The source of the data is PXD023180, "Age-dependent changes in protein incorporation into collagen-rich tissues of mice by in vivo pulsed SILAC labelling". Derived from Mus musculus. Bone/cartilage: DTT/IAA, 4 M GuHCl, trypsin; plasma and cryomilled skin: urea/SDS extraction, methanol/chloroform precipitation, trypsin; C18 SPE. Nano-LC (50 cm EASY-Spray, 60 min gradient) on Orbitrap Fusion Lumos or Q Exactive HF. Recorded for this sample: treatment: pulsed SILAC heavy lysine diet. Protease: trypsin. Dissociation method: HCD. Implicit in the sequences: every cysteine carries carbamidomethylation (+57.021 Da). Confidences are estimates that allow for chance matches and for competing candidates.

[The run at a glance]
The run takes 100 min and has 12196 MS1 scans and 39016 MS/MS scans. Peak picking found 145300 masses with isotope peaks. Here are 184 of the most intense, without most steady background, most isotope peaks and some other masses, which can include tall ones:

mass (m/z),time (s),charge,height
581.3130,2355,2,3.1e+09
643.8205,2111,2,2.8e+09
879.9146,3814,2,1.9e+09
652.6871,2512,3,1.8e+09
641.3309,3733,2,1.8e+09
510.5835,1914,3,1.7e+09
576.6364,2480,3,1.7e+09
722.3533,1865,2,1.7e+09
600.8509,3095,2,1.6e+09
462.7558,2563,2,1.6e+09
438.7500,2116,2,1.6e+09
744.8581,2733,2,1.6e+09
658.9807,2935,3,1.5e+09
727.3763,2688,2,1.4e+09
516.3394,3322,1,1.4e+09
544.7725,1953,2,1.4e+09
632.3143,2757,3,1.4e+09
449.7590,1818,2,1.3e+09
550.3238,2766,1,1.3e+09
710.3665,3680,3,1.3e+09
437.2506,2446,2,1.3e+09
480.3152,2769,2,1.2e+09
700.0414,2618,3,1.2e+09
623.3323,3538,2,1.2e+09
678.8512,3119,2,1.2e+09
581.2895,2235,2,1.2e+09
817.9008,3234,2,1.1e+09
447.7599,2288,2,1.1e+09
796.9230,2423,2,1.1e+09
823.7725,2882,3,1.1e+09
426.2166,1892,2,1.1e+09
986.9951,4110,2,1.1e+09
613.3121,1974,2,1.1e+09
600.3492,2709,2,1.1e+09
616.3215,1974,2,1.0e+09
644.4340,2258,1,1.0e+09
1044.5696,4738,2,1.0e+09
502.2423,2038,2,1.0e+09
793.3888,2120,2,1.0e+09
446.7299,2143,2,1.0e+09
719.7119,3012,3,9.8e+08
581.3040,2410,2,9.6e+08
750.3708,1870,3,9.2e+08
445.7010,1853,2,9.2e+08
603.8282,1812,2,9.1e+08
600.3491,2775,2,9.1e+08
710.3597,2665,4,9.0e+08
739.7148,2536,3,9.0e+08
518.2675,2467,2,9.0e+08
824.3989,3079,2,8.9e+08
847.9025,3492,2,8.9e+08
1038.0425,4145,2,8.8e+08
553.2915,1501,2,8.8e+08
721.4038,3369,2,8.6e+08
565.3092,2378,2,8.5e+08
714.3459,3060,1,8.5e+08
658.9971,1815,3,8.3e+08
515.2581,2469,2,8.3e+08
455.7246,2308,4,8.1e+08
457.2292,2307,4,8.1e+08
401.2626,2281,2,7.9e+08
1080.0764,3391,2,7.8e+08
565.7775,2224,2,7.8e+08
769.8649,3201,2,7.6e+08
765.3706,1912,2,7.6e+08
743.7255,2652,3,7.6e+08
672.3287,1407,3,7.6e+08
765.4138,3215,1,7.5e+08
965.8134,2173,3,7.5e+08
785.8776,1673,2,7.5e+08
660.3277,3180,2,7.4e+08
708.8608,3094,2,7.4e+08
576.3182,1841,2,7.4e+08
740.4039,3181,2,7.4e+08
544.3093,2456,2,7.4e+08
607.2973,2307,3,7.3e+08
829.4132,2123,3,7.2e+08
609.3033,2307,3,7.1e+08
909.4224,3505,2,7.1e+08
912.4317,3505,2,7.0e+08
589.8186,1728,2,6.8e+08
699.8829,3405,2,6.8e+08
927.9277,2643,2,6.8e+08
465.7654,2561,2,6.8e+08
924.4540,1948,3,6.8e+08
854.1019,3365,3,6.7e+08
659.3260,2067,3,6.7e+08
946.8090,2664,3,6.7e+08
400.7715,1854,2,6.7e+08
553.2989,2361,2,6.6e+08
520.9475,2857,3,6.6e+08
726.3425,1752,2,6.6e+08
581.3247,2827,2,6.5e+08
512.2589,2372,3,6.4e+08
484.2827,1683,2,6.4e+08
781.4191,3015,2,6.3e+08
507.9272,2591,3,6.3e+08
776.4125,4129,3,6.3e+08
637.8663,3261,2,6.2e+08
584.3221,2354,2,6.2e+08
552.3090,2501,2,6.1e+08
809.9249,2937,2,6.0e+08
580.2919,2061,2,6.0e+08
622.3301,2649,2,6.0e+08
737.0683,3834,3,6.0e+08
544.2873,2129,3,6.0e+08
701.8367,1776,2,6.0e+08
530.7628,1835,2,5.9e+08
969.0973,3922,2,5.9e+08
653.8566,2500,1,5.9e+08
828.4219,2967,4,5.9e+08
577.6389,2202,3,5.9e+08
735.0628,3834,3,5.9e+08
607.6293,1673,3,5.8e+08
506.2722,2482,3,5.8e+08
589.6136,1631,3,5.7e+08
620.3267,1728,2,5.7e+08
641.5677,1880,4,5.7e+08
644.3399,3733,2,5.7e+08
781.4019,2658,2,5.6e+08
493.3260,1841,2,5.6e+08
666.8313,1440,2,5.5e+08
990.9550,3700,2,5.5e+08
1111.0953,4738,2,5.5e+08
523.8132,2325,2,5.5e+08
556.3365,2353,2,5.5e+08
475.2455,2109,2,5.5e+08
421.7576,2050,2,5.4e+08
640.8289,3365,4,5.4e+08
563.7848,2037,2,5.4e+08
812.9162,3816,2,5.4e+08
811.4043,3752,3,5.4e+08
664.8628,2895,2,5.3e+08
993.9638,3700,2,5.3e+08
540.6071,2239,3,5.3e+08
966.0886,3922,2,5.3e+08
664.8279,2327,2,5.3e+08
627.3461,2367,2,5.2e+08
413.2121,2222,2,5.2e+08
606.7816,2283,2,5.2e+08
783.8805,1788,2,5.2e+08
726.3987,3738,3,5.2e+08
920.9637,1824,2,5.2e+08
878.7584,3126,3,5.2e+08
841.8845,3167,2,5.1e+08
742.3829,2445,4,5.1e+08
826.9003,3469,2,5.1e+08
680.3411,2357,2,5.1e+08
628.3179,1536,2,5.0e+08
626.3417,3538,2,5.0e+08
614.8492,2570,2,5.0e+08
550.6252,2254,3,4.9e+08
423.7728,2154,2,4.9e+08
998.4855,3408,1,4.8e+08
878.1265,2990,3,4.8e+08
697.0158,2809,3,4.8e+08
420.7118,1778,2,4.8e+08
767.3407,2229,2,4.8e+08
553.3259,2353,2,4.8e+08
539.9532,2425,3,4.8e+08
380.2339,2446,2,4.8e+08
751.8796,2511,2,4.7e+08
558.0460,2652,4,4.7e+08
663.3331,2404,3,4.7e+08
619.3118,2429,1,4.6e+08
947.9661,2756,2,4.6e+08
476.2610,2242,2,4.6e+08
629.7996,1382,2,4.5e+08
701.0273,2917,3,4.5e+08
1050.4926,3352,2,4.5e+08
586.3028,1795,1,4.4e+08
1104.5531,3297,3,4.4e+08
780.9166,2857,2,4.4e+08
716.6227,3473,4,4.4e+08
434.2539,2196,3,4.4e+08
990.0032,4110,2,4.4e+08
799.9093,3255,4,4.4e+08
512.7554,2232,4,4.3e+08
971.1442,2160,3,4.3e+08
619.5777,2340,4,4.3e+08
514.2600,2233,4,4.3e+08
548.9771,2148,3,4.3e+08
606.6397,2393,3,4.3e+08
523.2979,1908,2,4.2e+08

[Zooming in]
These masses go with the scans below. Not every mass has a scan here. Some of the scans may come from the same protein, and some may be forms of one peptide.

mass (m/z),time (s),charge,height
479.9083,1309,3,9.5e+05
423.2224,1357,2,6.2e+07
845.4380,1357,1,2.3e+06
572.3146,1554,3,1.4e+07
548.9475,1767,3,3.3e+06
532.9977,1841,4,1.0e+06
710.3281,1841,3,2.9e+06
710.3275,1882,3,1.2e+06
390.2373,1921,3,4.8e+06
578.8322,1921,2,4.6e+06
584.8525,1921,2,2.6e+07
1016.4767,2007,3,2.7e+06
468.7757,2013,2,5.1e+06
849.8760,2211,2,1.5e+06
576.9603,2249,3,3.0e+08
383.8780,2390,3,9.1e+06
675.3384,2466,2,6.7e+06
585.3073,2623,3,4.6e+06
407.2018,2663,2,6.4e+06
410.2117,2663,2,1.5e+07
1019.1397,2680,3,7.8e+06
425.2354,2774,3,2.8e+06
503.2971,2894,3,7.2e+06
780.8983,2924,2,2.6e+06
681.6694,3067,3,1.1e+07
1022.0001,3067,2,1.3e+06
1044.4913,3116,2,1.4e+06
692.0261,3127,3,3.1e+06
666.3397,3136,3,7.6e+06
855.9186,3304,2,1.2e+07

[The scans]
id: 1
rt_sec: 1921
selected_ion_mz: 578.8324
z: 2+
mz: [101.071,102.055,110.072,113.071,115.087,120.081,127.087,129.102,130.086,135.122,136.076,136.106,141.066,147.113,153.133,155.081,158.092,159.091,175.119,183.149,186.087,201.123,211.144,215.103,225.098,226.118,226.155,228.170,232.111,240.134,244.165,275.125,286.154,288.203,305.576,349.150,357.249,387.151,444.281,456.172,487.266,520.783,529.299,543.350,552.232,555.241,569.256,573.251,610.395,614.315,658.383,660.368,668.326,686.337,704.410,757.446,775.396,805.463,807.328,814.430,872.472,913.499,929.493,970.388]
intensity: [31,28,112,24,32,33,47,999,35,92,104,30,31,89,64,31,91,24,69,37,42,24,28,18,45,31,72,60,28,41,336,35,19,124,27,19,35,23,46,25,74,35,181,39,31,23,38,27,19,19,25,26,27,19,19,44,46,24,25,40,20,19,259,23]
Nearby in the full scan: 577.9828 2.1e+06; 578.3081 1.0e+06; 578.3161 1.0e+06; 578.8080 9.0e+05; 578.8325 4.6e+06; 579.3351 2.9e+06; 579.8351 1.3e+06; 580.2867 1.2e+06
Candidate: VKGDVDVSLPK (possible, 55%) or VKGDVDVTVPK (possible, 45%)
More than one sequence is compatible with the scan.
From: AHNAK nucleoprotein (Ahnak, E9Q616), if the peptide is right
Annotated peaks (first sequence): 129.102: y(1)-H2O, 130.086: y(1)-NH3, 147.113: y(1), 211.144: b(2)-NH3, 226.155: y(2)-H2O, 228.170: b(2), 244.165: y(2), 357.249: y(3), 387.151: int(GDVD), 444.281: y(4), 520.783: y(10)-NH3²⁺, 529.299: y(10)²⁺, 543.350: y(5), 614.315: b(6), 658.383: y(6), 757.446: y(7), 872.472: y(8), 913.499: b(9), 929.493: y(9)

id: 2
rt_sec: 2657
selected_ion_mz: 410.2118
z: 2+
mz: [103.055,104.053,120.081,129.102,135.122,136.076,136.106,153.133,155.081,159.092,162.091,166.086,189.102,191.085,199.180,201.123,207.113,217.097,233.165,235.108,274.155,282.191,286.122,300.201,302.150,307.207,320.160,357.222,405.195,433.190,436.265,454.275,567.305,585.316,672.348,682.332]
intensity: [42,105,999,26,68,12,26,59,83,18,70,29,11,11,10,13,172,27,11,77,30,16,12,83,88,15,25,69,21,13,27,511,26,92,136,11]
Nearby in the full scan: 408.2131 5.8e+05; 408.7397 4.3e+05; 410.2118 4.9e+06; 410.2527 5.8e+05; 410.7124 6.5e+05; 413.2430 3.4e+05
Candidate: FSMPGFK(+6.02) (confident, 99%)
From: AHNAK nucleoprotein (Ahnak, E9Q616)
Annotated peaks: 104.053: Imm-M, 120.081: Imm-F, 135.122: y(1)-H2O, 136.106: y(1)-NH3, 153.133: y(1), 155.081: int(PG), 207.113: a(2), 217.097: b(2)-H2O, 235.108: b(2), 282.191: y(2)-H2O, 286.122: int(MPG), 300.201: y(2), 302.150: int(PGF), 357.222: y(3), 433.190: int(MPGF), 436.265: y(4)-H2O, 454.275: y(4), 585.316: y(5), 672.348: y(6)

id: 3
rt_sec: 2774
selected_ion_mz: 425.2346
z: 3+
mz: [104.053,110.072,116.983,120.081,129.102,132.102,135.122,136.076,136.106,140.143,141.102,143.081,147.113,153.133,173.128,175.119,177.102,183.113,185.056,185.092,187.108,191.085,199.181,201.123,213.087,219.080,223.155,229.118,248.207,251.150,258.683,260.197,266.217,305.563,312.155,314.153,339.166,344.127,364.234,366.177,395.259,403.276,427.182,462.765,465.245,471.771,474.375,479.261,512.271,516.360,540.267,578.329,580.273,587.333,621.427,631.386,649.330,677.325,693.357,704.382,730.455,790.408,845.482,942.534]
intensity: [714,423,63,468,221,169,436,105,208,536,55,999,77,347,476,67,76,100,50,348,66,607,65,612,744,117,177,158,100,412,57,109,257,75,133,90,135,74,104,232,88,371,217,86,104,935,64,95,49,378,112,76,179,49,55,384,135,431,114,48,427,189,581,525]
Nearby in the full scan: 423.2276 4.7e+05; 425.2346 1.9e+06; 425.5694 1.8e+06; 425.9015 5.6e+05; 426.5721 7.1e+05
Candidate: ISMPDVDLHIK(+6.02) (possible, 50%) or ISMPDVDLHLK(+6.02) (possible, 50%)
The sequence fits with Ile and with Leu.
From: AHNAK nucleoprotein (Ahnak, E9Q616)
Annotated peaks (first sequence): 104.053: Imm-M, 110.072: Imm-H, 135.122: y(1)-H2O, 136.106: y(1)-NH3, 153.133: y(1), 173.128: a(2), 183.113: b(2)-H2O, 185.092: int(PD-CO), 191.085: int(SM-CO), 201.123: b(2), 213.087: int(PD), 219.080: int(SM), 223.155: int(LH-CO), 229.118: int(DL), 248.207: y(2)-H2O, 251.150: int(LH), 258.683: y(4)²⁺, 266.217: y(2), 312.155: int(PDV), 314.153: b(3)-H2O, 344.127: int(MPD), 364.234: int(LHI), 366.177: int(DLH), 403.276: y(3), 427.182: int(PDVD), 462.765: y(8)-H2O²⁺, 465.245: int(VDLH), 471.771: y(8)²⁺, 479.261: int(DLHI), 516.360: y(4), 540.267: int(PDVDL), 631.386: y(5), 677.325: int(PDVDLH), 730.455: y(6), 845.482: y(7), 942.534: y(8)

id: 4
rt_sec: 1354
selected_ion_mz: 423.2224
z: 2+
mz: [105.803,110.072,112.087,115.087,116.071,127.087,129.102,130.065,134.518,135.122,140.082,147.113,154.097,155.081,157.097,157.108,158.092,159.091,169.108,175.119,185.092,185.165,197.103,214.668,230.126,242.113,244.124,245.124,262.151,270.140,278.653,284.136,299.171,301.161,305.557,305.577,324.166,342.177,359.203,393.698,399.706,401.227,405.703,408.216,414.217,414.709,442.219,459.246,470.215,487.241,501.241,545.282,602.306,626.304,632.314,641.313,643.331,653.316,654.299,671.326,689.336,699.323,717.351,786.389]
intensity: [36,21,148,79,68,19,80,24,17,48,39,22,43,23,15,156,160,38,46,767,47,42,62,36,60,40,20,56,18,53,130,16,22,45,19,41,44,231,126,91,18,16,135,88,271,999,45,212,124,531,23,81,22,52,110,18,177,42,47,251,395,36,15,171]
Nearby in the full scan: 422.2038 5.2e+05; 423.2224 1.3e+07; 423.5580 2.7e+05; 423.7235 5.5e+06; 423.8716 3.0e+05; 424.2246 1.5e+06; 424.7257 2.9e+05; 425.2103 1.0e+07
Candidate: RGSWPSR (confident, 99%)
From: Matrix extracellular phosphoglycoprotein (Mepe, Q8K4L6)
Annotated peaks: 112.087: Imm-R-NH3, 157.097: int(PS-CO), 157.108: y(1)-H2O, 158.092: y(1)-NH3, 159.091: Imm-W, 175.119: y(1), 185.092: int(PS), 197.103: b(2)-NH3, 244.124: b(4)²⁺, 245.124: y(2)-NH3, 262.151: y(2), 284.136: b(3)-NH3, 301.161: b(3), 342.177: y(3)-NH3, 359.203: y(3), 414.217: p-H2O²⁺, 414.709: p-NH3²⁺, 459.246: a(4), 470.215: b(4)-NH3, 487.241: b(4), 545.282: y(4), 632.314: y(5), 643.331: a(6), 653.316: b(6)-H2O, 654.299: b(6)-NH3, 671.326: b(6), 689.336: y(6)

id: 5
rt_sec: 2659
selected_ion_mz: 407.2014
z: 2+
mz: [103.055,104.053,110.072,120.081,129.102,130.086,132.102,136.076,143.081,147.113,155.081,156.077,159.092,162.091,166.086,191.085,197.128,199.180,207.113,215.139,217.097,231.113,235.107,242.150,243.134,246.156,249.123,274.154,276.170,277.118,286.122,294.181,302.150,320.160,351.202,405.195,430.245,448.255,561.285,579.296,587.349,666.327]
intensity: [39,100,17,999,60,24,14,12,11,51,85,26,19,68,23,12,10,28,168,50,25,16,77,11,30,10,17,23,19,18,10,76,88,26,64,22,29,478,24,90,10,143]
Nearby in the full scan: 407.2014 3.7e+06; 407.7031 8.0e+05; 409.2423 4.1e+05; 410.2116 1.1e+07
Against scan 2, this peptide measures about 6.02 Da lighter. The peaks in common include scan 2's b(2). Shifted by that mass: that scan's y(1) to 147.113, y(2) to 294.181, y(3) to 351.202, y(4) to 448.255, y(5) to 579.296.
Candidate: FSMPGFK (confident, 99%)
From: AHNAK nucleoprotein (Ahnak, E9Q616)
Annotated peaks: 104.053: Imm-M, 120.081: Imm-F, 129.102: y(1)-H2O, 130.086: y(1)-NH3, 147.113: y(1), 155.081: int(PG), 207.113: a(2), 217.097: b(2)-H2O, 235.107: b(2), 276.170: y(2)-H2O, 286.122: int(MPG), 294.181: y(2), 302.150: int(PGF), 351.202: y(3), 430.245: y(4)-H2O, 448.255: y(4), 579.296: y(5), 666.327: y(6)

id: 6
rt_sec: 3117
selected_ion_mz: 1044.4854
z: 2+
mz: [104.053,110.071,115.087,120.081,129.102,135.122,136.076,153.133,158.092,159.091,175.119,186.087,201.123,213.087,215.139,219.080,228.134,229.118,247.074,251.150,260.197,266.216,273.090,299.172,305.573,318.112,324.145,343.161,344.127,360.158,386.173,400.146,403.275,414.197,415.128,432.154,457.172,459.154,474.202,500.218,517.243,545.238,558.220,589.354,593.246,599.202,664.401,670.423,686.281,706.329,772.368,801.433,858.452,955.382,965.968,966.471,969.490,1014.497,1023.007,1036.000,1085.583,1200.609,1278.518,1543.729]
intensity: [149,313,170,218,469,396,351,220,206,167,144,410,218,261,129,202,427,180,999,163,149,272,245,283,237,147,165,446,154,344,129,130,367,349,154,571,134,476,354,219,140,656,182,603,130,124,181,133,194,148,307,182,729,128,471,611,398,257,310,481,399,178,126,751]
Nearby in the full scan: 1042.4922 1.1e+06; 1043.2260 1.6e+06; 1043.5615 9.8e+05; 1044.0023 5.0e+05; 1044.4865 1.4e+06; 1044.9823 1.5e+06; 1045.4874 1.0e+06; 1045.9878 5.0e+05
Candidate: MDINAPDMDVQGPDWHLK(+6.02) (confident, 99%)
From: AHNAK nucleoprotein (Ahnak, E9Q616)
Annotated peaks: 104.053: Imm-M, 110.071: Imm-H, 135.122: y(1)-H2O, 153.133: y(1), 158.092: int(NA-CO), 159.091: Imm-W, 186.087: int(NA), 201.123: int(DI-CO), 213.087: int(PD), 219.080: a(2), 228.134: int(IN), 229.118: int(DI), 247.074: b(2), 251.150: int(HL), 266.216: y(2), 299.172: int(INA), 324.145: int(WH), 343.161: int(DIN), 344.127: int(PDM), 360.158: b(3), 403.275: y(3), 414.197: int(DINA), 457.172: b(4)-NH3, 459.154: int(PDMD), 474.202: b(4), 517.243: a(5), 545.238: b(5), 558.220: int(PDMDV), 589.354: y(4), 686.281: int(PDMDVQ), 772.368: y(13)²⁺, 801.433: y(6), 858.452: y(7), 969.490: y(8)-NH3, 1085.583: y(9), 1200.609: y(10), 1543.729: y(13)

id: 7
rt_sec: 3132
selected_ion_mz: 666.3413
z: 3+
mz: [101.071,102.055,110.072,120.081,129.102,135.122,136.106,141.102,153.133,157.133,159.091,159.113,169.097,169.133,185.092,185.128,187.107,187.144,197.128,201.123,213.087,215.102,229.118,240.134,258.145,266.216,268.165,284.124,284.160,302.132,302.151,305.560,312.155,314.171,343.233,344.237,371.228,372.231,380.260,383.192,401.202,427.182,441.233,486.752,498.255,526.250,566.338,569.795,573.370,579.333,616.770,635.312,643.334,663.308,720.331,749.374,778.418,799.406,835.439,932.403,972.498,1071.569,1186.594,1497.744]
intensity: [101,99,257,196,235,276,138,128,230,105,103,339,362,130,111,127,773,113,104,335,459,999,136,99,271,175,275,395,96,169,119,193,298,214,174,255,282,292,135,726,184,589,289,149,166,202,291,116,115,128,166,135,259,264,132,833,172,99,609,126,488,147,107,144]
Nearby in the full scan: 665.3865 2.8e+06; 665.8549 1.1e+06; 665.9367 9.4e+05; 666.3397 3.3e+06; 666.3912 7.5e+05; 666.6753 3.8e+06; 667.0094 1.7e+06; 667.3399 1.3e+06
Candidate: VDVSVPDVDVHGPDWNLK(+6.02) (confident, 99%)
From: AHNAK nucleoprotein (Ahnak, E9Q616)
Annotated peaks: 110.072: Imm-H, 135.122: y(1)-H2O, 136.106: y(1)-NH3, 153.133: y(1), 159.091: Imm-W, 169.133: int(VP-CO), 185.092: int(PD-CO), 187.107: a(2), 197.128: int(VP), 213.087: int(PD), 215.102: b(2), 266.216: y(2), 284.124: int(DVS-H2O), 284.160: int(SVP), 302.132: int(DVS), 312.155: int(VPD), 314.171: b(3), 380.260: y(3), 383.192: b(4)-H2O, 401.202: b(4), 427.182: int(PDVD), 486.752: y(8)²⁺, 526.250: int(PDVDV), 566.338: y(4), 643.334: y(11)²⁺, 663.308: int(PDVDVH), 749.374: y(13)²⁺, 778.418: y(6), 835.439: y(7), 972.498: y(8), 1071.569: y(9), 1186.594: y(10), 1497.744: y(13)

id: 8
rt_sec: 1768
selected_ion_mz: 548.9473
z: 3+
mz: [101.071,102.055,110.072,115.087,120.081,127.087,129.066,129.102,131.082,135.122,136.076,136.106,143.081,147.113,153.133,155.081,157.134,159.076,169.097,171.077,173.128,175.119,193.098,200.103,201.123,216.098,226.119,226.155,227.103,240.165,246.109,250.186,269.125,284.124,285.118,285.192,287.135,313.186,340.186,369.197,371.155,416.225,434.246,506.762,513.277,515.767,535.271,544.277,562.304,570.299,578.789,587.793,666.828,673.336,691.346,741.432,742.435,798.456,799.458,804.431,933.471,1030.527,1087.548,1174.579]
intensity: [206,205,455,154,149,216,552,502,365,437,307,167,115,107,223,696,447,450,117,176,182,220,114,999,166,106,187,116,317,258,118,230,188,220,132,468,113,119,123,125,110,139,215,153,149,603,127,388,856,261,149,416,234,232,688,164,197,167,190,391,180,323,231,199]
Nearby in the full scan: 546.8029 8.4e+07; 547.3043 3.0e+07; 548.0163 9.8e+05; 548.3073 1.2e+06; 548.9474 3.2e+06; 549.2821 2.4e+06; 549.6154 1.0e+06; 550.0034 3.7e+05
Candidate: AGAISASGPELEGAGHSK(+6.02) (confident, 99%)
From: AHNAK nucleoprotein (Ahnak, E9Q616)
Annotated peaks: 101.071: a(2), 102.055: Imm-E, 110.072: Imm-H, 127.087: int(GP-CO), 129.066: b(2), 131.082: int(SA-CO), 135.122: y(1)-H2O, 136.106: y(1)-NH3, 153.133: y(1), 155.081: int(GP), 159.076: int(SA), 173.128: int(IS-CO), 200.103: b(3), 201.123: int(IS), 216.098: int(ASG), 227.103: int(PE), 240.165: y(2), 246.109: int(SAS), 284.124: int(GPE), 285.192: a(4), 313.186: b(4), 340.186: int(PEL), 371.155: int(SGPE), 434.246: y(4), 506.762: y(10)-H2O²⁺, 515.767: y(10)²⁺, 535.271: y(11)-H2O²⁺, 544.277: y(11)²⁺, 562.304: y(6), 578.789: y(12)-H2O²⁺, 587.793: y(12)²⁺, 666.828: y(14)²⁺, 673.336: y(7)-H2O, 691.346: y(7), 804.431: y(8), 933.471: y(9), 1030.527: y(10), 1087.548: y(11), 1174.579: y(12)

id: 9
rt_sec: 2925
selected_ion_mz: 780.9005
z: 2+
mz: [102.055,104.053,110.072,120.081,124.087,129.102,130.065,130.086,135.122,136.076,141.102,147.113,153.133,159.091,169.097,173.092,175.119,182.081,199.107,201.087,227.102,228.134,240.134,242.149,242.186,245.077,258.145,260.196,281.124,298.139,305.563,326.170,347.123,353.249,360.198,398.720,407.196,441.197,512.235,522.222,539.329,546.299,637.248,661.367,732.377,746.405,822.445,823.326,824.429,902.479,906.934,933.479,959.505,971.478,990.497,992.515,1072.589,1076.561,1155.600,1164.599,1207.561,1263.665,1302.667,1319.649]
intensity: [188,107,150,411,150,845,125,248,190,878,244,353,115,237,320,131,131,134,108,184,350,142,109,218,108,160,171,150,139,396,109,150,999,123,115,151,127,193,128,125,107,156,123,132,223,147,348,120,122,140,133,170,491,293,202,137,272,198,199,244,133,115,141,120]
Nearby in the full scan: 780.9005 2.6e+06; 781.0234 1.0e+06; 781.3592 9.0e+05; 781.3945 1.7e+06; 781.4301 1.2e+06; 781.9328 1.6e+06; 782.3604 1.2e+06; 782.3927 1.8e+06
Candidate: APEVDVQGPEWSLK(+6.02) (confident, 99%)
From: AHNAK nucleoprotein (Ahnak, E9Q616)
Annotated peaks: 102.055: Imm-E, 135.122: y(1)-H2O, 141.102: a(2), 153.133: y(1), 159.091: Imm-W, 169.097: b(2), 298.139: b(3), 353.249: y(3), 512.235: b(5), 539.329: y(4), 822.445: y(7), 933.479: y(8)-NH3, 1164.599: y(10), 1263.665: y(11)

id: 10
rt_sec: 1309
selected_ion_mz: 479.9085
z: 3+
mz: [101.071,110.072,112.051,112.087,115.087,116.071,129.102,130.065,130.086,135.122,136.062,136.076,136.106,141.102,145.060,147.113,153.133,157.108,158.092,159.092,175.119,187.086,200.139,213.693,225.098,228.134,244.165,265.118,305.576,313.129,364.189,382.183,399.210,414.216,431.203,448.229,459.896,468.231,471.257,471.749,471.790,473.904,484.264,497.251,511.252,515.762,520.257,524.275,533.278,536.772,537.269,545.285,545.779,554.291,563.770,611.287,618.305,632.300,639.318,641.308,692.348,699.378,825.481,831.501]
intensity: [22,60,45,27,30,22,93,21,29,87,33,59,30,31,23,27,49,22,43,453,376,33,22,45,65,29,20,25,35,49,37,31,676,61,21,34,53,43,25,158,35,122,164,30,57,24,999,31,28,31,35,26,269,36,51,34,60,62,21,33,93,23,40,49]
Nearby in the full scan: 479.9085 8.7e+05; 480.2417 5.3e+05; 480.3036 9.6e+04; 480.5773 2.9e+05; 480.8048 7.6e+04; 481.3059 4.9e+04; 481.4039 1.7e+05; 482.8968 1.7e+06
Candidate: GSWPSRRPN(+0.98)SHR (confident, 98%)
From: Matrix extracellular phosphoglycoprotein (Mepe, Q8K4L6)
Annotated peaks: 110.072: Imm-H, 112.087: Imm-R-NH3, 145.060: b(2), 157.108: y(1)-H2O, 158.092: y(1)-NH3, 159.092: Imm-W, 175.119: y(1), 225.098: int(SH), 313.129: b(3)-H2O, 382.183: y(3)-NH3, 399.210: y(3), 414.216: b(7)²⁺, 473.904: p-H2O³⁺, 497.251: y(8)-NH3²⁺, 511.252: b(9)-H2O²⁺, 520.257: b(9)²⁺, 545.285: y(9)-H2O²⁺, 545.779: y(9)-NH3²⁺, 554.291: y(9)²⁺, 563.770: b(10)²⁺, 611.287: y(5), 632.300: b(11)²⁺

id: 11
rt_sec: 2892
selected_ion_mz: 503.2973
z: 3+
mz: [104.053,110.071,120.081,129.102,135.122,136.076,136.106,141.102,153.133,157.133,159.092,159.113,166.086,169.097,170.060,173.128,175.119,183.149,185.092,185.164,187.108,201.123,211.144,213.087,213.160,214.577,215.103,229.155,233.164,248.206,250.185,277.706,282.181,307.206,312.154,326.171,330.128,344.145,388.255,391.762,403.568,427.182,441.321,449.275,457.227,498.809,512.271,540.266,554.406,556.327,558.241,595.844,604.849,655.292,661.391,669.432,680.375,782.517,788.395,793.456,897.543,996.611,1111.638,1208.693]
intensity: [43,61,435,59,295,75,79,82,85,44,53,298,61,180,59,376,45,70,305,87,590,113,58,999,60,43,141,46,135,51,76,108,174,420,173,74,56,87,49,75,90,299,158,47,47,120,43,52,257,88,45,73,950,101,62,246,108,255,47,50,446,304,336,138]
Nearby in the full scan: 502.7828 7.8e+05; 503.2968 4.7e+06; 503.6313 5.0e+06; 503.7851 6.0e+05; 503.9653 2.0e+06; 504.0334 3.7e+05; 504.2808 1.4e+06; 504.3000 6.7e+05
Candidate: VSLPDVDLDLK(+6.02)GPK(+6.02) (confident, 99%)
From: AHNAK nucleoprotein (Ahnak, E9Q616)
Annotated peaks: 135.122: y(1)-H2O, 136.106: y(1)-NH3, 153.133: y(1), 159.113: a(2), 169.097: b(2)-H2O, 173.128: int(SL-CO), 183.149: int(LP-CO), 185.092: int(PD-CO), 187.108: b(2), 201.123: int(SL), 211.144: int(LP), 213.087: int(PD), 215.103: int(DV), 248.206: int(LK(+6.02)), 250.185: y(2), 277.706: y(5)²⁺, 282.181: b(3)-H2O, 307.206: y(3), 312.154: int(PDV), 326.171: int(LPD), 330.128: int(DVD), 344.145: int(DLD), 391.762: y(7)²⁺, 403.568: y(11)³⁺, 427.182: int(PDVD), 441.321: y(4), 449.275: y(8)²⁺, 457.227: int(DLDL), 498.809: y(9)²⁺, 512.271: b(5), 540.266: int(PDVDL), 554.406: y(5), 556.327: y(10)²⁺, 595.844: y(11)-H2O²⁺, 604.849: y(11)²⁺, 655.292: int(PDVDLD), 661.391: y(12)²⁺, 669.432: y(6), 782.517: y(7), 897.543: y(8), 996.611: y(9), 1111.638: y(10), 1208.693: y(11)

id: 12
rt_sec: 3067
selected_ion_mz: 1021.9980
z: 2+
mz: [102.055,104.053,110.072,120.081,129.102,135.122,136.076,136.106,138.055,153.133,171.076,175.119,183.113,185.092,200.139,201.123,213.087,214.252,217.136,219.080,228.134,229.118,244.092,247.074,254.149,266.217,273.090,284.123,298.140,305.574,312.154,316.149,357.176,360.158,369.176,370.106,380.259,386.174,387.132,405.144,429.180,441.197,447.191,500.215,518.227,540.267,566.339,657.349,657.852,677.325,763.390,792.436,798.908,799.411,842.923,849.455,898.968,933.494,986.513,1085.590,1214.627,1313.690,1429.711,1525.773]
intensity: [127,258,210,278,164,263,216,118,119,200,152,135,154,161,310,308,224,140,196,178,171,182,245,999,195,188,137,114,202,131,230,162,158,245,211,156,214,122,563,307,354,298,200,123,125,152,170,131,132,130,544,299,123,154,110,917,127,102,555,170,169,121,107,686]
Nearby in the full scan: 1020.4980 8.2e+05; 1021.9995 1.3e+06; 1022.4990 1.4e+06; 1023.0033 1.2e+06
Candidate: MDISAPDVEVHGPEWNLK(+6.02) (confident, 99%)
From: AHNAK nucleoprotein (Ahnak, E9Q616)
Annotated peaks: 102.055: Imm-E, 104.053: Imm-M, 110.072: Imm-H, 135.122: y(1)-H2O, 136.106: y(1)-NH3, 153.133: y(1), 183.113: int(IS-H2O), 185.092: int(PD-CO), 200.139: int(NL-CO), 201.123: int(IS), 213.087: int(PD), 219.080: a(2), 228.134: int(NL), 229.118: int(DI), 247.074: b(2), 266.217: y(2), 284.123: int(APD), 298.140: int(DIS-H2O), 312.154: int(PDV), 316.149: int(DIS), 360.158: b(3), 380.259: y(3), 429.180: b(4)-H2O, 441.197: int(PDVE), 447.191: b(4), 500.215: b(5)-H2O, 518.227: b(5), 540.267: int(PDVEV), 566.339: y(4), 657.349: y(11)²⁺, 657.852: y(11)²⁺+i, 677.325: int(PDVEVH), 763.390: y(13)²⁺, 792.436: y(6), 798.908: y(14)²⁺, 799.411: y(14)²⁺+i, 849.455: y(7), 898.968: y(16)²⁺, 986.513: y(8), 1085.590: y(9), 1214.627: y(10), 1313.690: y(11), 1525.773: y(13)

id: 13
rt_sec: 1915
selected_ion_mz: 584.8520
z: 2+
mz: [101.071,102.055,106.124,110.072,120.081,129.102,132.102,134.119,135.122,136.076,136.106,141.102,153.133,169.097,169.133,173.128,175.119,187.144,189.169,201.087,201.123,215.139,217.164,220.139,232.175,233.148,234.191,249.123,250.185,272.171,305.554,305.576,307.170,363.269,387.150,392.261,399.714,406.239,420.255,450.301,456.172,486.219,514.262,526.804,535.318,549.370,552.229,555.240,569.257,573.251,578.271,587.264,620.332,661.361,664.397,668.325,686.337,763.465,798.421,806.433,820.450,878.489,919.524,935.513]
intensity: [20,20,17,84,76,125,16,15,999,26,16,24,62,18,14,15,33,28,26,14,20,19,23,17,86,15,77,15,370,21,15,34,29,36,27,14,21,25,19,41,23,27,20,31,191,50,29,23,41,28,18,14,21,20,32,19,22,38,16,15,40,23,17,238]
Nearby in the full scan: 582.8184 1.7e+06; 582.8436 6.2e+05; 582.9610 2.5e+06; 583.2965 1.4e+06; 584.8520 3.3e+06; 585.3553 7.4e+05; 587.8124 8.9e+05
Candidate: VK(+6.02)GDVDVSLPK(+6.02) (confident, 99%)
From: AHNAK nucleoprotein (Ahnak, E9Q616)
Annotated peaks: 135.122: y(1)-H2O, 136.106: y(1)-NH3, 153.133: y(1), 217.164: b(2)-NH3, 232.175: y(2)-H2O, 234.191: b(2), 250.185: y(2), 307.170: int(K(+6.02)GD), 363.269: y(3), 387.150: int(GDVD), 406.239: b(4), 450.301: y(4), 526.804: y(10)-NH3²⁺, 535.318: y(10)²⁺, 549.370: y(5), 620.332: b(6), 664.397: y(6), 763.465: y(7), 806.433: b(8), 878.489: y(8), 919.524: b(9), 935.513: y(9)

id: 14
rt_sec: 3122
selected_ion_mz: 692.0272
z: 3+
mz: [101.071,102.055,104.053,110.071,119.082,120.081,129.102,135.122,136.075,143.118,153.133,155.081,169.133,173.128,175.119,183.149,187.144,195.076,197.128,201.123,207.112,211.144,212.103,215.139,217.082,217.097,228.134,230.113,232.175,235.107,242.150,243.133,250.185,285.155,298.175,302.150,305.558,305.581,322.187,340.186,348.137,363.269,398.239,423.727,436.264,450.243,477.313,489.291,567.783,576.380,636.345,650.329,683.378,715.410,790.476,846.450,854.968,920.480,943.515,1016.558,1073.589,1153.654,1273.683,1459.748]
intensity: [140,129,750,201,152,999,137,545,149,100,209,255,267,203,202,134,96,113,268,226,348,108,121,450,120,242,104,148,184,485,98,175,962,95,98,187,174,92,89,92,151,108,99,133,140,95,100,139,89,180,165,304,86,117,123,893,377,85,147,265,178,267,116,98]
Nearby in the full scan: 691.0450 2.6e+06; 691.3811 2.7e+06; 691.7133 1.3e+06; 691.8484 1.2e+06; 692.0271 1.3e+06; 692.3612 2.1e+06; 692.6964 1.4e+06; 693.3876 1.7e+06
Candidate: FSMPGFK(+6.02)AEGPEVDVNLPK(+6.02) (confident, 99%)
From: AHNAK nucleoprotein (Ahnak, E9Q616)
Annotated peaks: 102.055: Imm-E, 104.053: Imm-M, 120.081: Imm-F, 135.122: y(1)-H2O, 153.133: y(1), 155.081: int(PG), 183.149: int(LP-CO), 207.112: a(2), 211.144: int(LP), 217.097: b(2)-H2O, 228.134: int(NL), 232.175: y(2)-H2O, 235.107: b(2), 250.185: y(2), 302.150: int(PGF), 348.137: b(3)-H2O, 363.269: y(3), 436.264: int(PGFK(+6.02)), 477.313: y(4), 576.380: y(5), 636.345: int(PGFK(+6.02)AE), 790.476: y(7), 846.450: y(16)-NH3²⁺, 854.968: y(16)²⁺, 920.480: y(17)²⁺, 1073.589: y(10), 1273.683: y(12)

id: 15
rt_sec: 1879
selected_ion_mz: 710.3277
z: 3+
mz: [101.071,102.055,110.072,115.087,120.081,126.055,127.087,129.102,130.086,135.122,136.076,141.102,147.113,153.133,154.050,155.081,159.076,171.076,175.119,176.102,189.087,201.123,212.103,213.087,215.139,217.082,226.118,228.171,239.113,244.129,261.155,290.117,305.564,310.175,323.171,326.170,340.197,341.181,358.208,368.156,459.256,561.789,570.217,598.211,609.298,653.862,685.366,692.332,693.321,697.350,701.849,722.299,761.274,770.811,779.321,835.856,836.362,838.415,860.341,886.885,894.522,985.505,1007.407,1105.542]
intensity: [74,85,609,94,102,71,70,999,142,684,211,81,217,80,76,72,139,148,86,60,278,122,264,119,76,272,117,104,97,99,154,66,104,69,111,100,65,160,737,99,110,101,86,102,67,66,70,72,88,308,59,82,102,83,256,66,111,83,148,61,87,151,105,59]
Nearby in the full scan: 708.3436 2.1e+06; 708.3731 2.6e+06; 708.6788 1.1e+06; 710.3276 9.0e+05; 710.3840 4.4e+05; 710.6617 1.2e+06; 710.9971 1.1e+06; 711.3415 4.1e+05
Candidate: SEEN(+0.98)HYVFHGQNNLTPNK (probable, 95%)
From: Matrix extracellular phosphoglycoprotein (Mepe, Q8K4L6)
Annotated peaks: 101.071: Imm-Q, 102.055: Imm-E, 110.072: Imm-H, 120.081: Imm-F, 129.102: y(1)-H2O, 130.086: y(1)-NH3, 136.076: Imm-Y, 147.113: y(1), 189.087: a(2), 212.103: int(PN), 215.139: int(LT), 217.082: b(2), 244.129: y(2)-NH3, 261.155: y(2), 340.197: y(3)-H2O, 341.181: y(3)-NH3, 358.208: y(3), 459.256: y(4), 561.789: y(10)²⁺, 570.217: a(5), 598.211: b(5), 722.299: b(12)²⁺, 761.274: b(6), 770.811: b(13)-NH3²⁺, 779.321: b(13)²⁺, 835.856: b(14)²⁺, 836.362: b(14)²⁺+i, 860.341: b(7), 985.505: y(9), 1007.407: b(8), 1105.542: y(10)-NH3

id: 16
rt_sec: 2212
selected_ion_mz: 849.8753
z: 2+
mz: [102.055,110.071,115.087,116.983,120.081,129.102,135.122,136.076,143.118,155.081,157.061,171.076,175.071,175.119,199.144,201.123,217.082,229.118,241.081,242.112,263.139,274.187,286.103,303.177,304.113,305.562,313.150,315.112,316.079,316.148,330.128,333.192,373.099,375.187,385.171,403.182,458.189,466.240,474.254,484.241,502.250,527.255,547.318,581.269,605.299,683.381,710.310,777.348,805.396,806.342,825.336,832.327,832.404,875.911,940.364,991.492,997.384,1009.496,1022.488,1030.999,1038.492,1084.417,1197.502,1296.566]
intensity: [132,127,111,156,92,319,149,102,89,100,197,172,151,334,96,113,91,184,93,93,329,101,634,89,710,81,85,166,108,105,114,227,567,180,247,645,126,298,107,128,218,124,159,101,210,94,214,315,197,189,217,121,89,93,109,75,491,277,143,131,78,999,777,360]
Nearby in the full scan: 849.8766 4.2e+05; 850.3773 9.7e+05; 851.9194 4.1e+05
Candidate: SSEVVLSGDDEDYQR (confident, 99%)
From: AHNAK nucleoprotein (Ahnak, E9Q616)
Annotated peaks: 102.055: Imm-E, 136.076: Imm-Y, 157.061: b(2)-H2O, 175.071: b(2), 175.119: y(1), 199.144: int(VV), 201.123: int(LS), 217.082: int(SE), 229.118: int(EV), 286.103: b(3)-H2O, 303.177: y(2), 304.113: b(3), 316.148: int(SEV), 375.187: a(4), 385.171: b(4)-H2O, 403.182: b(4), 466.240: y(3), 474.254: a(5), 484.241: b(5)-H2O, 502.250: b(5), 581.269: y(4), 710.310: y(5), 825.336: y(6), 940.364: y(7), 997.384: y(8), 1084.417: y(9), 1197.502: y(10), 1296.566: y(11)

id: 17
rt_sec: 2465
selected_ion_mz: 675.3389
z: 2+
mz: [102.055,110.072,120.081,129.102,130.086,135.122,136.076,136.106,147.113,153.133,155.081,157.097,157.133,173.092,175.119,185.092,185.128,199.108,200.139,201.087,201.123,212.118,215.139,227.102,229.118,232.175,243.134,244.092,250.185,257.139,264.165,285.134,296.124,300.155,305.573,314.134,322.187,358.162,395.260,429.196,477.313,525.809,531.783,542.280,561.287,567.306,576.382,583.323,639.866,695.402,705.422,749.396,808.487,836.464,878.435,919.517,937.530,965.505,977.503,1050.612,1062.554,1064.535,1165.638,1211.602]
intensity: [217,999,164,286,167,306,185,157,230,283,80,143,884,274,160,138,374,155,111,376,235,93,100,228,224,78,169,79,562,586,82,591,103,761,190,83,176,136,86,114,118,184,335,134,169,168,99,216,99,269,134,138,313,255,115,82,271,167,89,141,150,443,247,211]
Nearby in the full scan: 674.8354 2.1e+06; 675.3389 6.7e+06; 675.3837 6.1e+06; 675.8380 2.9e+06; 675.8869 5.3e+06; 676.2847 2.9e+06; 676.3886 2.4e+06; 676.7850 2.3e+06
Candidate: AESPEMEVNLPK(+6.02) (confident, 99%)
From: AHNAK nucleoprotein (Ahnak, E9Q616)
Annotated peaks: 102.055: Imm-E, 135.122: y(1)-H2O, 136.106: y(1)-NH3, 153.133: y(1), 173.092: a(2), 201.087: b(2), 232.175: y(2)-H2O, 250.185: y(2), 477.313: y(4), 531.783: y(9)²⁺, 576.382: y(5), 705.422: y(6), 836.464: y(7), 965.505: y(8), 1062.554: y(9)

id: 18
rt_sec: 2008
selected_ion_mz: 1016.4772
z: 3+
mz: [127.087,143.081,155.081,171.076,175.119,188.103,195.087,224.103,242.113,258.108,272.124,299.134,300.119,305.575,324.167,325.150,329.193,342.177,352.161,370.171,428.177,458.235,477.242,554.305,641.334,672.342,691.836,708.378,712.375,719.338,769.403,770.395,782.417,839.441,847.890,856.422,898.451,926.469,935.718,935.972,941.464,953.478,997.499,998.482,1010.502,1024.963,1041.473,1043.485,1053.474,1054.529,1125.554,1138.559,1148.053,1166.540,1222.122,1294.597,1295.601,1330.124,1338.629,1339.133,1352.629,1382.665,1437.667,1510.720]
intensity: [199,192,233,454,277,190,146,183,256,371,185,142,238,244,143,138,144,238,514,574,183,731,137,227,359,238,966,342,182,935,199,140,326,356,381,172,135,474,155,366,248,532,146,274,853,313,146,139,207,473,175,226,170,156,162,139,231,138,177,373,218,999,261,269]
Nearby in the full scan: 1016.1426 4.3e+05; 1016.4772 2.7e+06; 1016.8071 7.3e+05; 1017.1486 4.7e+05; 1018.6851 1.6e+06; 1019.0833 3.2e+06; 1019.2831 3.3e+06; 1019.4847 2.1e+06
Candidate: GEAGAPGVKGESGSPGEN(+0.98)GSPGPMGPRGLPGER picked at isotope +1 (possible, 55%) or GEAGAPGVKGESGSPGENGSPGPMGPRGLPGER picked at isotope +2 (unlikely, 5%) or something else (possible, 40%)
Deamidation and a 13C precursor both add about 1 Da.
From: Collagen alpha-1(II) chain (Col2a1, P28481), if the peptide is right
Annotated peaks (first sequence): 175.119: y(1), 258.108: b(3), 458.235: y(4), 477.242: b(11)²⁺, 953.478: b(11), 1166.540: b(14)-H2O, 1338.629: b(16)

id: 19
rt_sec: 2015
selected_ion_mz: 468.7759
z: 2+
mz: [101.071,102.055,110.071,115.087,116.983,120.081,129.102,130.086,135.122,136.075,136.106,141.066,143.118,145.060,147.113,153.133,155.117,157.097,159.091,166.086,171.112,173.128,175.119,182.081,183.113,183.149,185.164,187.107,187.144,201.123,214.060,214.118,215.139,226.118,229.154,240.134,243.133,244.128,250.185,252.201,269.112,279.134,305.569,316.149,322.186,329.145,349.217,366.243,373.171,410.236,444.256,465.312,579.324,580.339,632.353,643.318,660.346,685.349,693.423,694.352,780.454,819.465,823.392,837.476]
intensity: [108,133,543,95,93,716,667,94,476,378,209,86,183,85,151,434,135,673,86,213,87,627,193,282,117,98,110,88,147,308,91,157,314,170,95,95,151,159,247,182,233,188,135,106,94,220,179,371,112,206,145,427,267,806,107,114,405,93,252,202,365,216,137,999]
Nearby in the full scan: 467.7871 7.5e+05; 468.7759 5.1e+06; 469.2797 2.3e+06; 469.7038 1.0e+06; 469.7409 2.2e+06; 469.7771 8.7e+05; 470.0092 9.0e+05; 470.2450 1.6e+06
Candidate: VGSLDVNVK(+6.02) (confident, 99%)
From: AHNAK nucleoprotein (Ahnak, E9Q616)
Annotated peaks: 129.102: a(2), 135.122: y(1)-H2O, 136.106: y(1)-NH3, 145.060: int(GS), 153.133: y(1), 157.097: b(2), 173.128: int(SL-CO), 183.113: int(SL-H2O), 201.123: int(SL), 214.118: int(VN), 226.118: b(3)-H2O, 244.128: b(3), 252.201: y(2), 316.149: int(SLD), 329.145: int(DVN), 349.217: y(3)-NH3, 366.243: y(3), 373.171: int(GSLD), 410.236: y(8)-H2O²⁺, 465.312: y(4), 580.339: y(5), 685.349: b(7), 693.423: y(6), 780.454: y(7), 819.465: y(8)-H2O, 837.476: y(8)

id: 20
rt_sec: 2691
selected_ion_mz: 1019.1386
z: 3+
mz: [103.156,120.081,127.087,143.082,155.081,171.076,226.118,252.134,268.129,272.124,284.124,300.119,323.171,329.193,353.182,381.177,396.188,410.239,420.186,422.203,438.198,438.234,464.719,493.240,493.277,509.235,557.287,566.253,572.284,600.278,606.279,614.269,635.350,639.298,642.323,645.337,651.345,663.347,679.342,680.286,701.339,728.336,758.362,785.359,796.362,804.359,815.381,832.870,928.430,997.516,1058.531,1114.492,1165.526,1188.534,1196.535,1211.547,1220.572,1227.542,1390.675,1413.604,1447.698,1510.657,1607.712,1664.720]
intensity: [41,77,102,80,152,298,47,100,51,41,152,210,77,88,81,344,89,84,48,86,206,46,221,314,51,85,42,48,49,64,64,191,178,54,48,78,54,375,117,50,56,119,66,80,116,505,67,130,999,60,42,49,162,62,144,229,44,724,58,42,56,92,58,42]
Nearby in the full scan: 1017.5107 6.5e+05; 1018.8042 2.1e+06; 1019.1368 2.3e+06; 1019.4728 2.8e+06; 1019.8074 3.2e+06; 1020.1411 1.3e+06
Candidate: GP(+15.99)P(+15.99)GPAGAPGPQGFQGNPGEP(+15.99)GEPGVSGPMGPR (unlikely, 5%) or GP(+15.99)P(+15.99)GPAGAPGPQGFQGNP(+15.99)GEPGEPGVSGPMGPR (unlikely, 5%) or GP(+15.99)P(+15.99)GPAGAPGPQGFQGNPGEPGEP(+15.99)GVSGPMGPR (unlikely, 5%) or GPP(+15.99)GP(+15.99)AGAPGPQGFQGNPGEPGEP(+15.99)GVSGPMGPR (unlikely, 5%) or something else (likely, 80%)
The fragments leave the site open.
From: Collagen alpha-1(II) chain (Col2a1, P28481), if the peptide is right
Annotated peaks (first sequence): 120.081: Imm-F, 143.082: a(2), 171.076: b(2), 284.124: b(3), 329.193: y(3), 420.186: b(5)-H2O, 438.198: b(5), 509.235: b(6), 557.287: y(5), 566.253: b(7), 701.339: y(7), 1220.572: b(14)

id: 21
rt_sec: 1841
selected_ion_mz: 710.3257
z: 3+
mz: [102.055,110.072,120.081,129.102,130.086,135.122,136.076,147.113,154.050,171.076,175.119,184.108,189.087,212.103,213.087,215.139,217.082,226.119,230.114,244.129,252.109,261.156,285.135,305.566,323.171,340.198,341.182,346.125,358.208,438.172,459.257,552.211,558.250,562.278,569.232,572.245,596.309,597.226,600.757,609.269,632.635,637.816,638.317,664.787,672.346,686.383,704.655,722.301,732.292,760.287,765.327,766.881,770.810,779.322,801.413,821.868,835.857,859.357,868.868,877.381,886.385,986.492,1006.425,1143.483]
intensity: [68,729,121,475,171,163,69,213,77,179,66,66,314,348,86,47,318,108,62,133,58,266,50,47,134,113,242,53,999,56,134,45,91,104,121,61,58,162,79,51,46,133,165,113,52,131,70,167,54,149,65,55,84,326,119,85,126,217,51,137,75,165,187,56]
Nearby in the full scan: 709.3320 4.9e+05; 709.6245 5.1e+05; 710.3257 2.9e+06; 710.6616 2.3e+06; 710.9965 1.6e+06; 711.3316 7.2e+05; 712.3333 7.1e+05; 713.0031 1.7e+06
The same precursor as scan 15. A modification may sit on another residue here, which would move the fragments between the two sites. The peaks in common include that scan's b(2), b(12)²⁺, b(13)²⁺, b(14)²⁺, y(1), y(2), y(3) and y(4).
Candidate: SEENHYVFHGQN(+0.98)NLTPNK (confident, 98%)
From: Matrix extracellular phosphoglycoprotein (Mepe, Q8K4L6)
Annotated peaks: 102.055: Imm-E, 110.072: Imm-H, 120.081: Imm-F, 129.102: y(1)-H2O, 130.086: y(1)-NH3, 136.076: Imm-Y, 147.113: y(1), 184.108: int(PN-CO), 189.087: a(2), 212.103: int(PN), 215.139: int(LT), 217.082: b(2), 244.129: y(2)-NH3, 252.109: int(NH), 261.156: y(2), 285.135: int(FH), 340.198: y(3)-H2O, 341.182: y(3)-NH3, 346.125: b(3), 358.208: y(3), 438.172: int(HGQN(+0.98)), 459.257: y(4), 562.278: y(10)²⁺, 569.232: a(5), 572.245: b(9)²⁺, 597.226: b(5), 600.757: b(10)²⁺, 664.787: b(11)²⁺, 686.383: y(6), 704.655: p-NH3³⁺, 722.301: b(12)²⁺, 732.292: a(6), 760.287: b(6), 766.881: y(13)²⁺, 770.810: b(13)-NH3²⁺, 779.322: b(13)²⁺, 801.413: y(7), 835.857: b(14)²⁺, 859.357: b(7), 877.381: b(15)-H2O²⁺, 886.385: b(15)²⁺, 986.492: y(9), 1006.425: b(8), 1143.483: b(9)

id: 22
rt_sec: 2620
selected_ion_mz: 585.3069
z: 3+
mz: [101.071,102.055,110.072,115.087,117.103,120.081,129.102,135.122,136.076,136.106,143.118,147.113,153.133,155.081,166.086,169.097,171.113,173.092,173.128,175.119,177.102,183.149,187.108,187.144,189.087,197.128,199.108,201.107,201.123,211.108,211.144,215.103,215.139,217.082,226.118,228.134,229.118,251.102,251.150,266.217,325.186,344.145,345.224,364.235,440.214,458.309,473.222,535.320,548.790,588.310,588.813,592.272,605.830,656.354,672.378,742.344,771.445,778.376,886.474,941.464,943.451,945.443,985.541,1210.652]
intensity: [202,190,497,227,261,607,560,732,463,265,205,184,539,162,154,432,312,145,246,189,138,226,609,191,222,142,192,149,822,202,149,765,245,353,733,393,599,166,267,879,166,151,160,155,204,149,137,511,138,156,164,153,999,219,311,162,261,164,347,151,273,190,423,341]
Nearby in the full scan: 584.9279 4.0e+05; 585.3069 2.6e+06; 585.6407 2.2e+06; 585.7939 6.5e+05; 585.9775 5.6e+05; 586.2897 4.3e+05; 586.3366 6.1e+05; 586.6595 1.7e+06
Candidate: VDIDTPQVDVHGPDLK(+6.02) (confident, 99%)
From: AHNAK nucleoprotein (Ahnak, E9Q616)
Annotated peaks: 101.071: Imm-Q, 110.072: Imm-H, 135.122: y(1)-H2O, 136.106: y(1)-NH3, 153.133: y(1), 187.108: a(2), 215.103: b(2), 266.217: y(2), 325.186: int(PQV), 344.145: int(DID), 440.214: int(PQVD), 535.320: y(5), 548.790: y(10)-NH3²⁺, 605.830: y(11)²⁺, 656.354: y(12)²⁺, 672.378: y(6), 771.445: y(7), 886.474: y(8), 985.541: y(9), 1210.652: y(11)

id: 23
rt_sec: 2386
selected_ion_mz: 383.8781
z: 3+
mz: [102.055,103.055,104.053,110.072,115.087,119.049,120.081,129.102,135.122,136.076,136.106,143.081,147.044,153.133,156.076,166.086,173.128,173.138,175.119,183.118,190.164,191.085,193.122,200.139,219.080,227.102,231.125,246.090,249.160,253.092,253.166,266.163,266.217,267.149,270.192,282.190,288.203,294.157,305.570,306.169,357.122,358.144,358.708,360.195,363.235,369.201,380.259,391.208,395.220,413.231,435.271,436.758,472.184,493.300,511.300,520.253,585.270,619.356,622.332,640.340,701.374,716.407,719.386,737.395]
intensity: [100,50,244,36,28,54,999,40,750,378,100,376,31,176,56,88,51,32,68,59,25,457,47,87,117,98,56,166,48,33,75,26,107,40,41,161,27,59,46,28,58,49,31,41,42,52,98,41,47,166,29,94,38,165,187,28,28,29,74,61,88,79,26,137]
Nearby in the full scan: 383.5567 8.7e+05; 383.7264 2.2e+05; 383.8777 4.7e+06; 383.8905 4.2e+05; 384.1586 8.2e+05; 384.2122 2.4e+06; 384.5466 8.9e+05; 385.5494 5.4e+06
Candidate: FK(+6.02)MPEMNIK(+6.02) (confident, 99%)
From: AHNAK nucleoprotein (Ahnak, E9Q616)
Annotated peaks: 102.055: Imm-E, 104.053: Imm-M, 120.081: Imm-F, 135.122: y(1)-H2O, 136.106: y(1)-NH3, 153.133: y(1), 266.217: y(2), 282.190: b(2), 358.144: int(MPE), 360.195: y(6)-H2O²⁺, 363.235: y(3)-NH3, 369.201: y(6)²⁺, 380.259: y(3), 395.220: b(3)-H2O, 413.231: b(3), 472.184: int(PEMN), 511.300: y(4), 585.270: int(PEMNI), 622.332: y(5)-H2O, 640.340: y(5), 719.386: y(6)-H2O, 737.395: y(6)

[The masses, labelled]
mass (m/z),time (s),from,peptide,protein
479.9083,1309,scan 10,GSWPSRRPN(+0.98)SHR,Mepe
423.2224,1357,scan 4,RGSWPSR,Mepe
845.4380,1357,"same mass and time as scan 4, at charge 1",RGSWPSR,Mepe
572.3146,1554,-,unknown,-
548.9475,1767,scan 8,AGAISASGPELEGAGHSK(+6.02),Ahnak
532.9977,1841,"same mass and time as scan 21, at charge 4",SEENHYVFHGQN(+0.98)NLTPNK,Mepe
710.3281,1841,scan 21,SEENHYVFHGQN(+0.98)NLTPNK,Mepe
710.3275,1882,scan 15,SEEN(+0.98)HYVFHGQNNLTPNK,Mepe
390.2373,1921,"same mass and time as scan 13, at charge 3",VK(+6.02)GDVDVSLPK(+6.02),Ahnak
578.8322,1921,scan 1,VKGDVDVSLPK (uncertain),"Ahnak, if the peptide is right"
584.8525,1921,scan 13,VK(+6.02)GDVDVSLPK(+6.02),Ahnak
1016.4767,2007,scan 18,GEAGAPGVKGESGSPGEN(+0.98)GSPGPMGPRGLPGER picked at isotope +1 (uncertain),"Col2a1, if the peptide is right"
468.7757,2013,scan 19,VGSLDVNVK(+6.02),Ahnak
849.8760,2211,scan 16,SSEVVLSGDDEDYQR,Ahnak
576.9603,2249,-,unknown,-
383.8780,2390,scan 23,FK(+6.02)MPEMNIK(+6.02),Ahnak
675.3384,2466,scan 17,AESPEMEVNLPK(+6.02),Ahnak
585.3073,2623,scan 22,VDIDTPQVDVHGPDLK(+6.02),Ahnak
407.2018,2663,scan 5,FSMPGFK,Ahnak
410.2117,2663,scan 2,FSMPGFK(+6.02),Ahnak
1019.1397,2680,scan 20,GP(+15.99)P(+15.99)GPAGAPGPQGFQGNPGEP(+15.99)GEPGVSGPMGPR (only a guess),"Col2a1, if the peptide is right"
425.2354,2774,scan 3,ISMPDVDLHIK(+6.02) (I or L uncertain),Ahnak
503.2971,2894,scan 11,VSLPDVDLDLK(+6.02)GPK(+6.02),Ahnak
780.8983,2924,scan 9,APEVDVQGPEWSLK(+6.02),Ahnak
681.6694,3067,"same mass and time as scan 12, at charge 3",MDISAPDVEVHGPEWNLK(+6.02),Ahnak
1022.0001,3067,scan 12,MDISAPDVEVHGPEWNLK(+6.02),Ahnak
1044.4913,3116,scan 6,MDINAPDMDVQGPDWHLK(+6.02),Ahnak
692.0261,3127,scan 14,FSMPGFK(+6.02)AEGPEVDVNLPK(+6.02),Ahnak
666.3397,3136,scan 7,VDVSVPDVDVHGPDWNLK(+6.02),Ahnak
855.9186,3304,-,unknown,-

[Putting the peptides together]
- Scans 2, 3, 5, 6, 7, 8, 9, 11, 12, 13, 14, 16, 17, 19, 22 and 23: 15 peptides of AHNAK nucleoprotein (Ahnak, E9Q616). These scans cover residues 110-124, 228-245, 255-263, 616-633, 698-708, 732-747, 891-902, 979-996, 1066-1079, 1111-1124, 1261-1267, 1308-1316, 1332-1342, 1359-1376 and 1385-1403 of its 5656 residues. Scan 1 may belong here too.
- Scans 4, 10, 15 and 21: 3 peptides of Matrix extracellular phosphoglycoprotein (Mepe, Q8K4L6). These scans cover residues 382-399 and 405-417 of its 441 residues.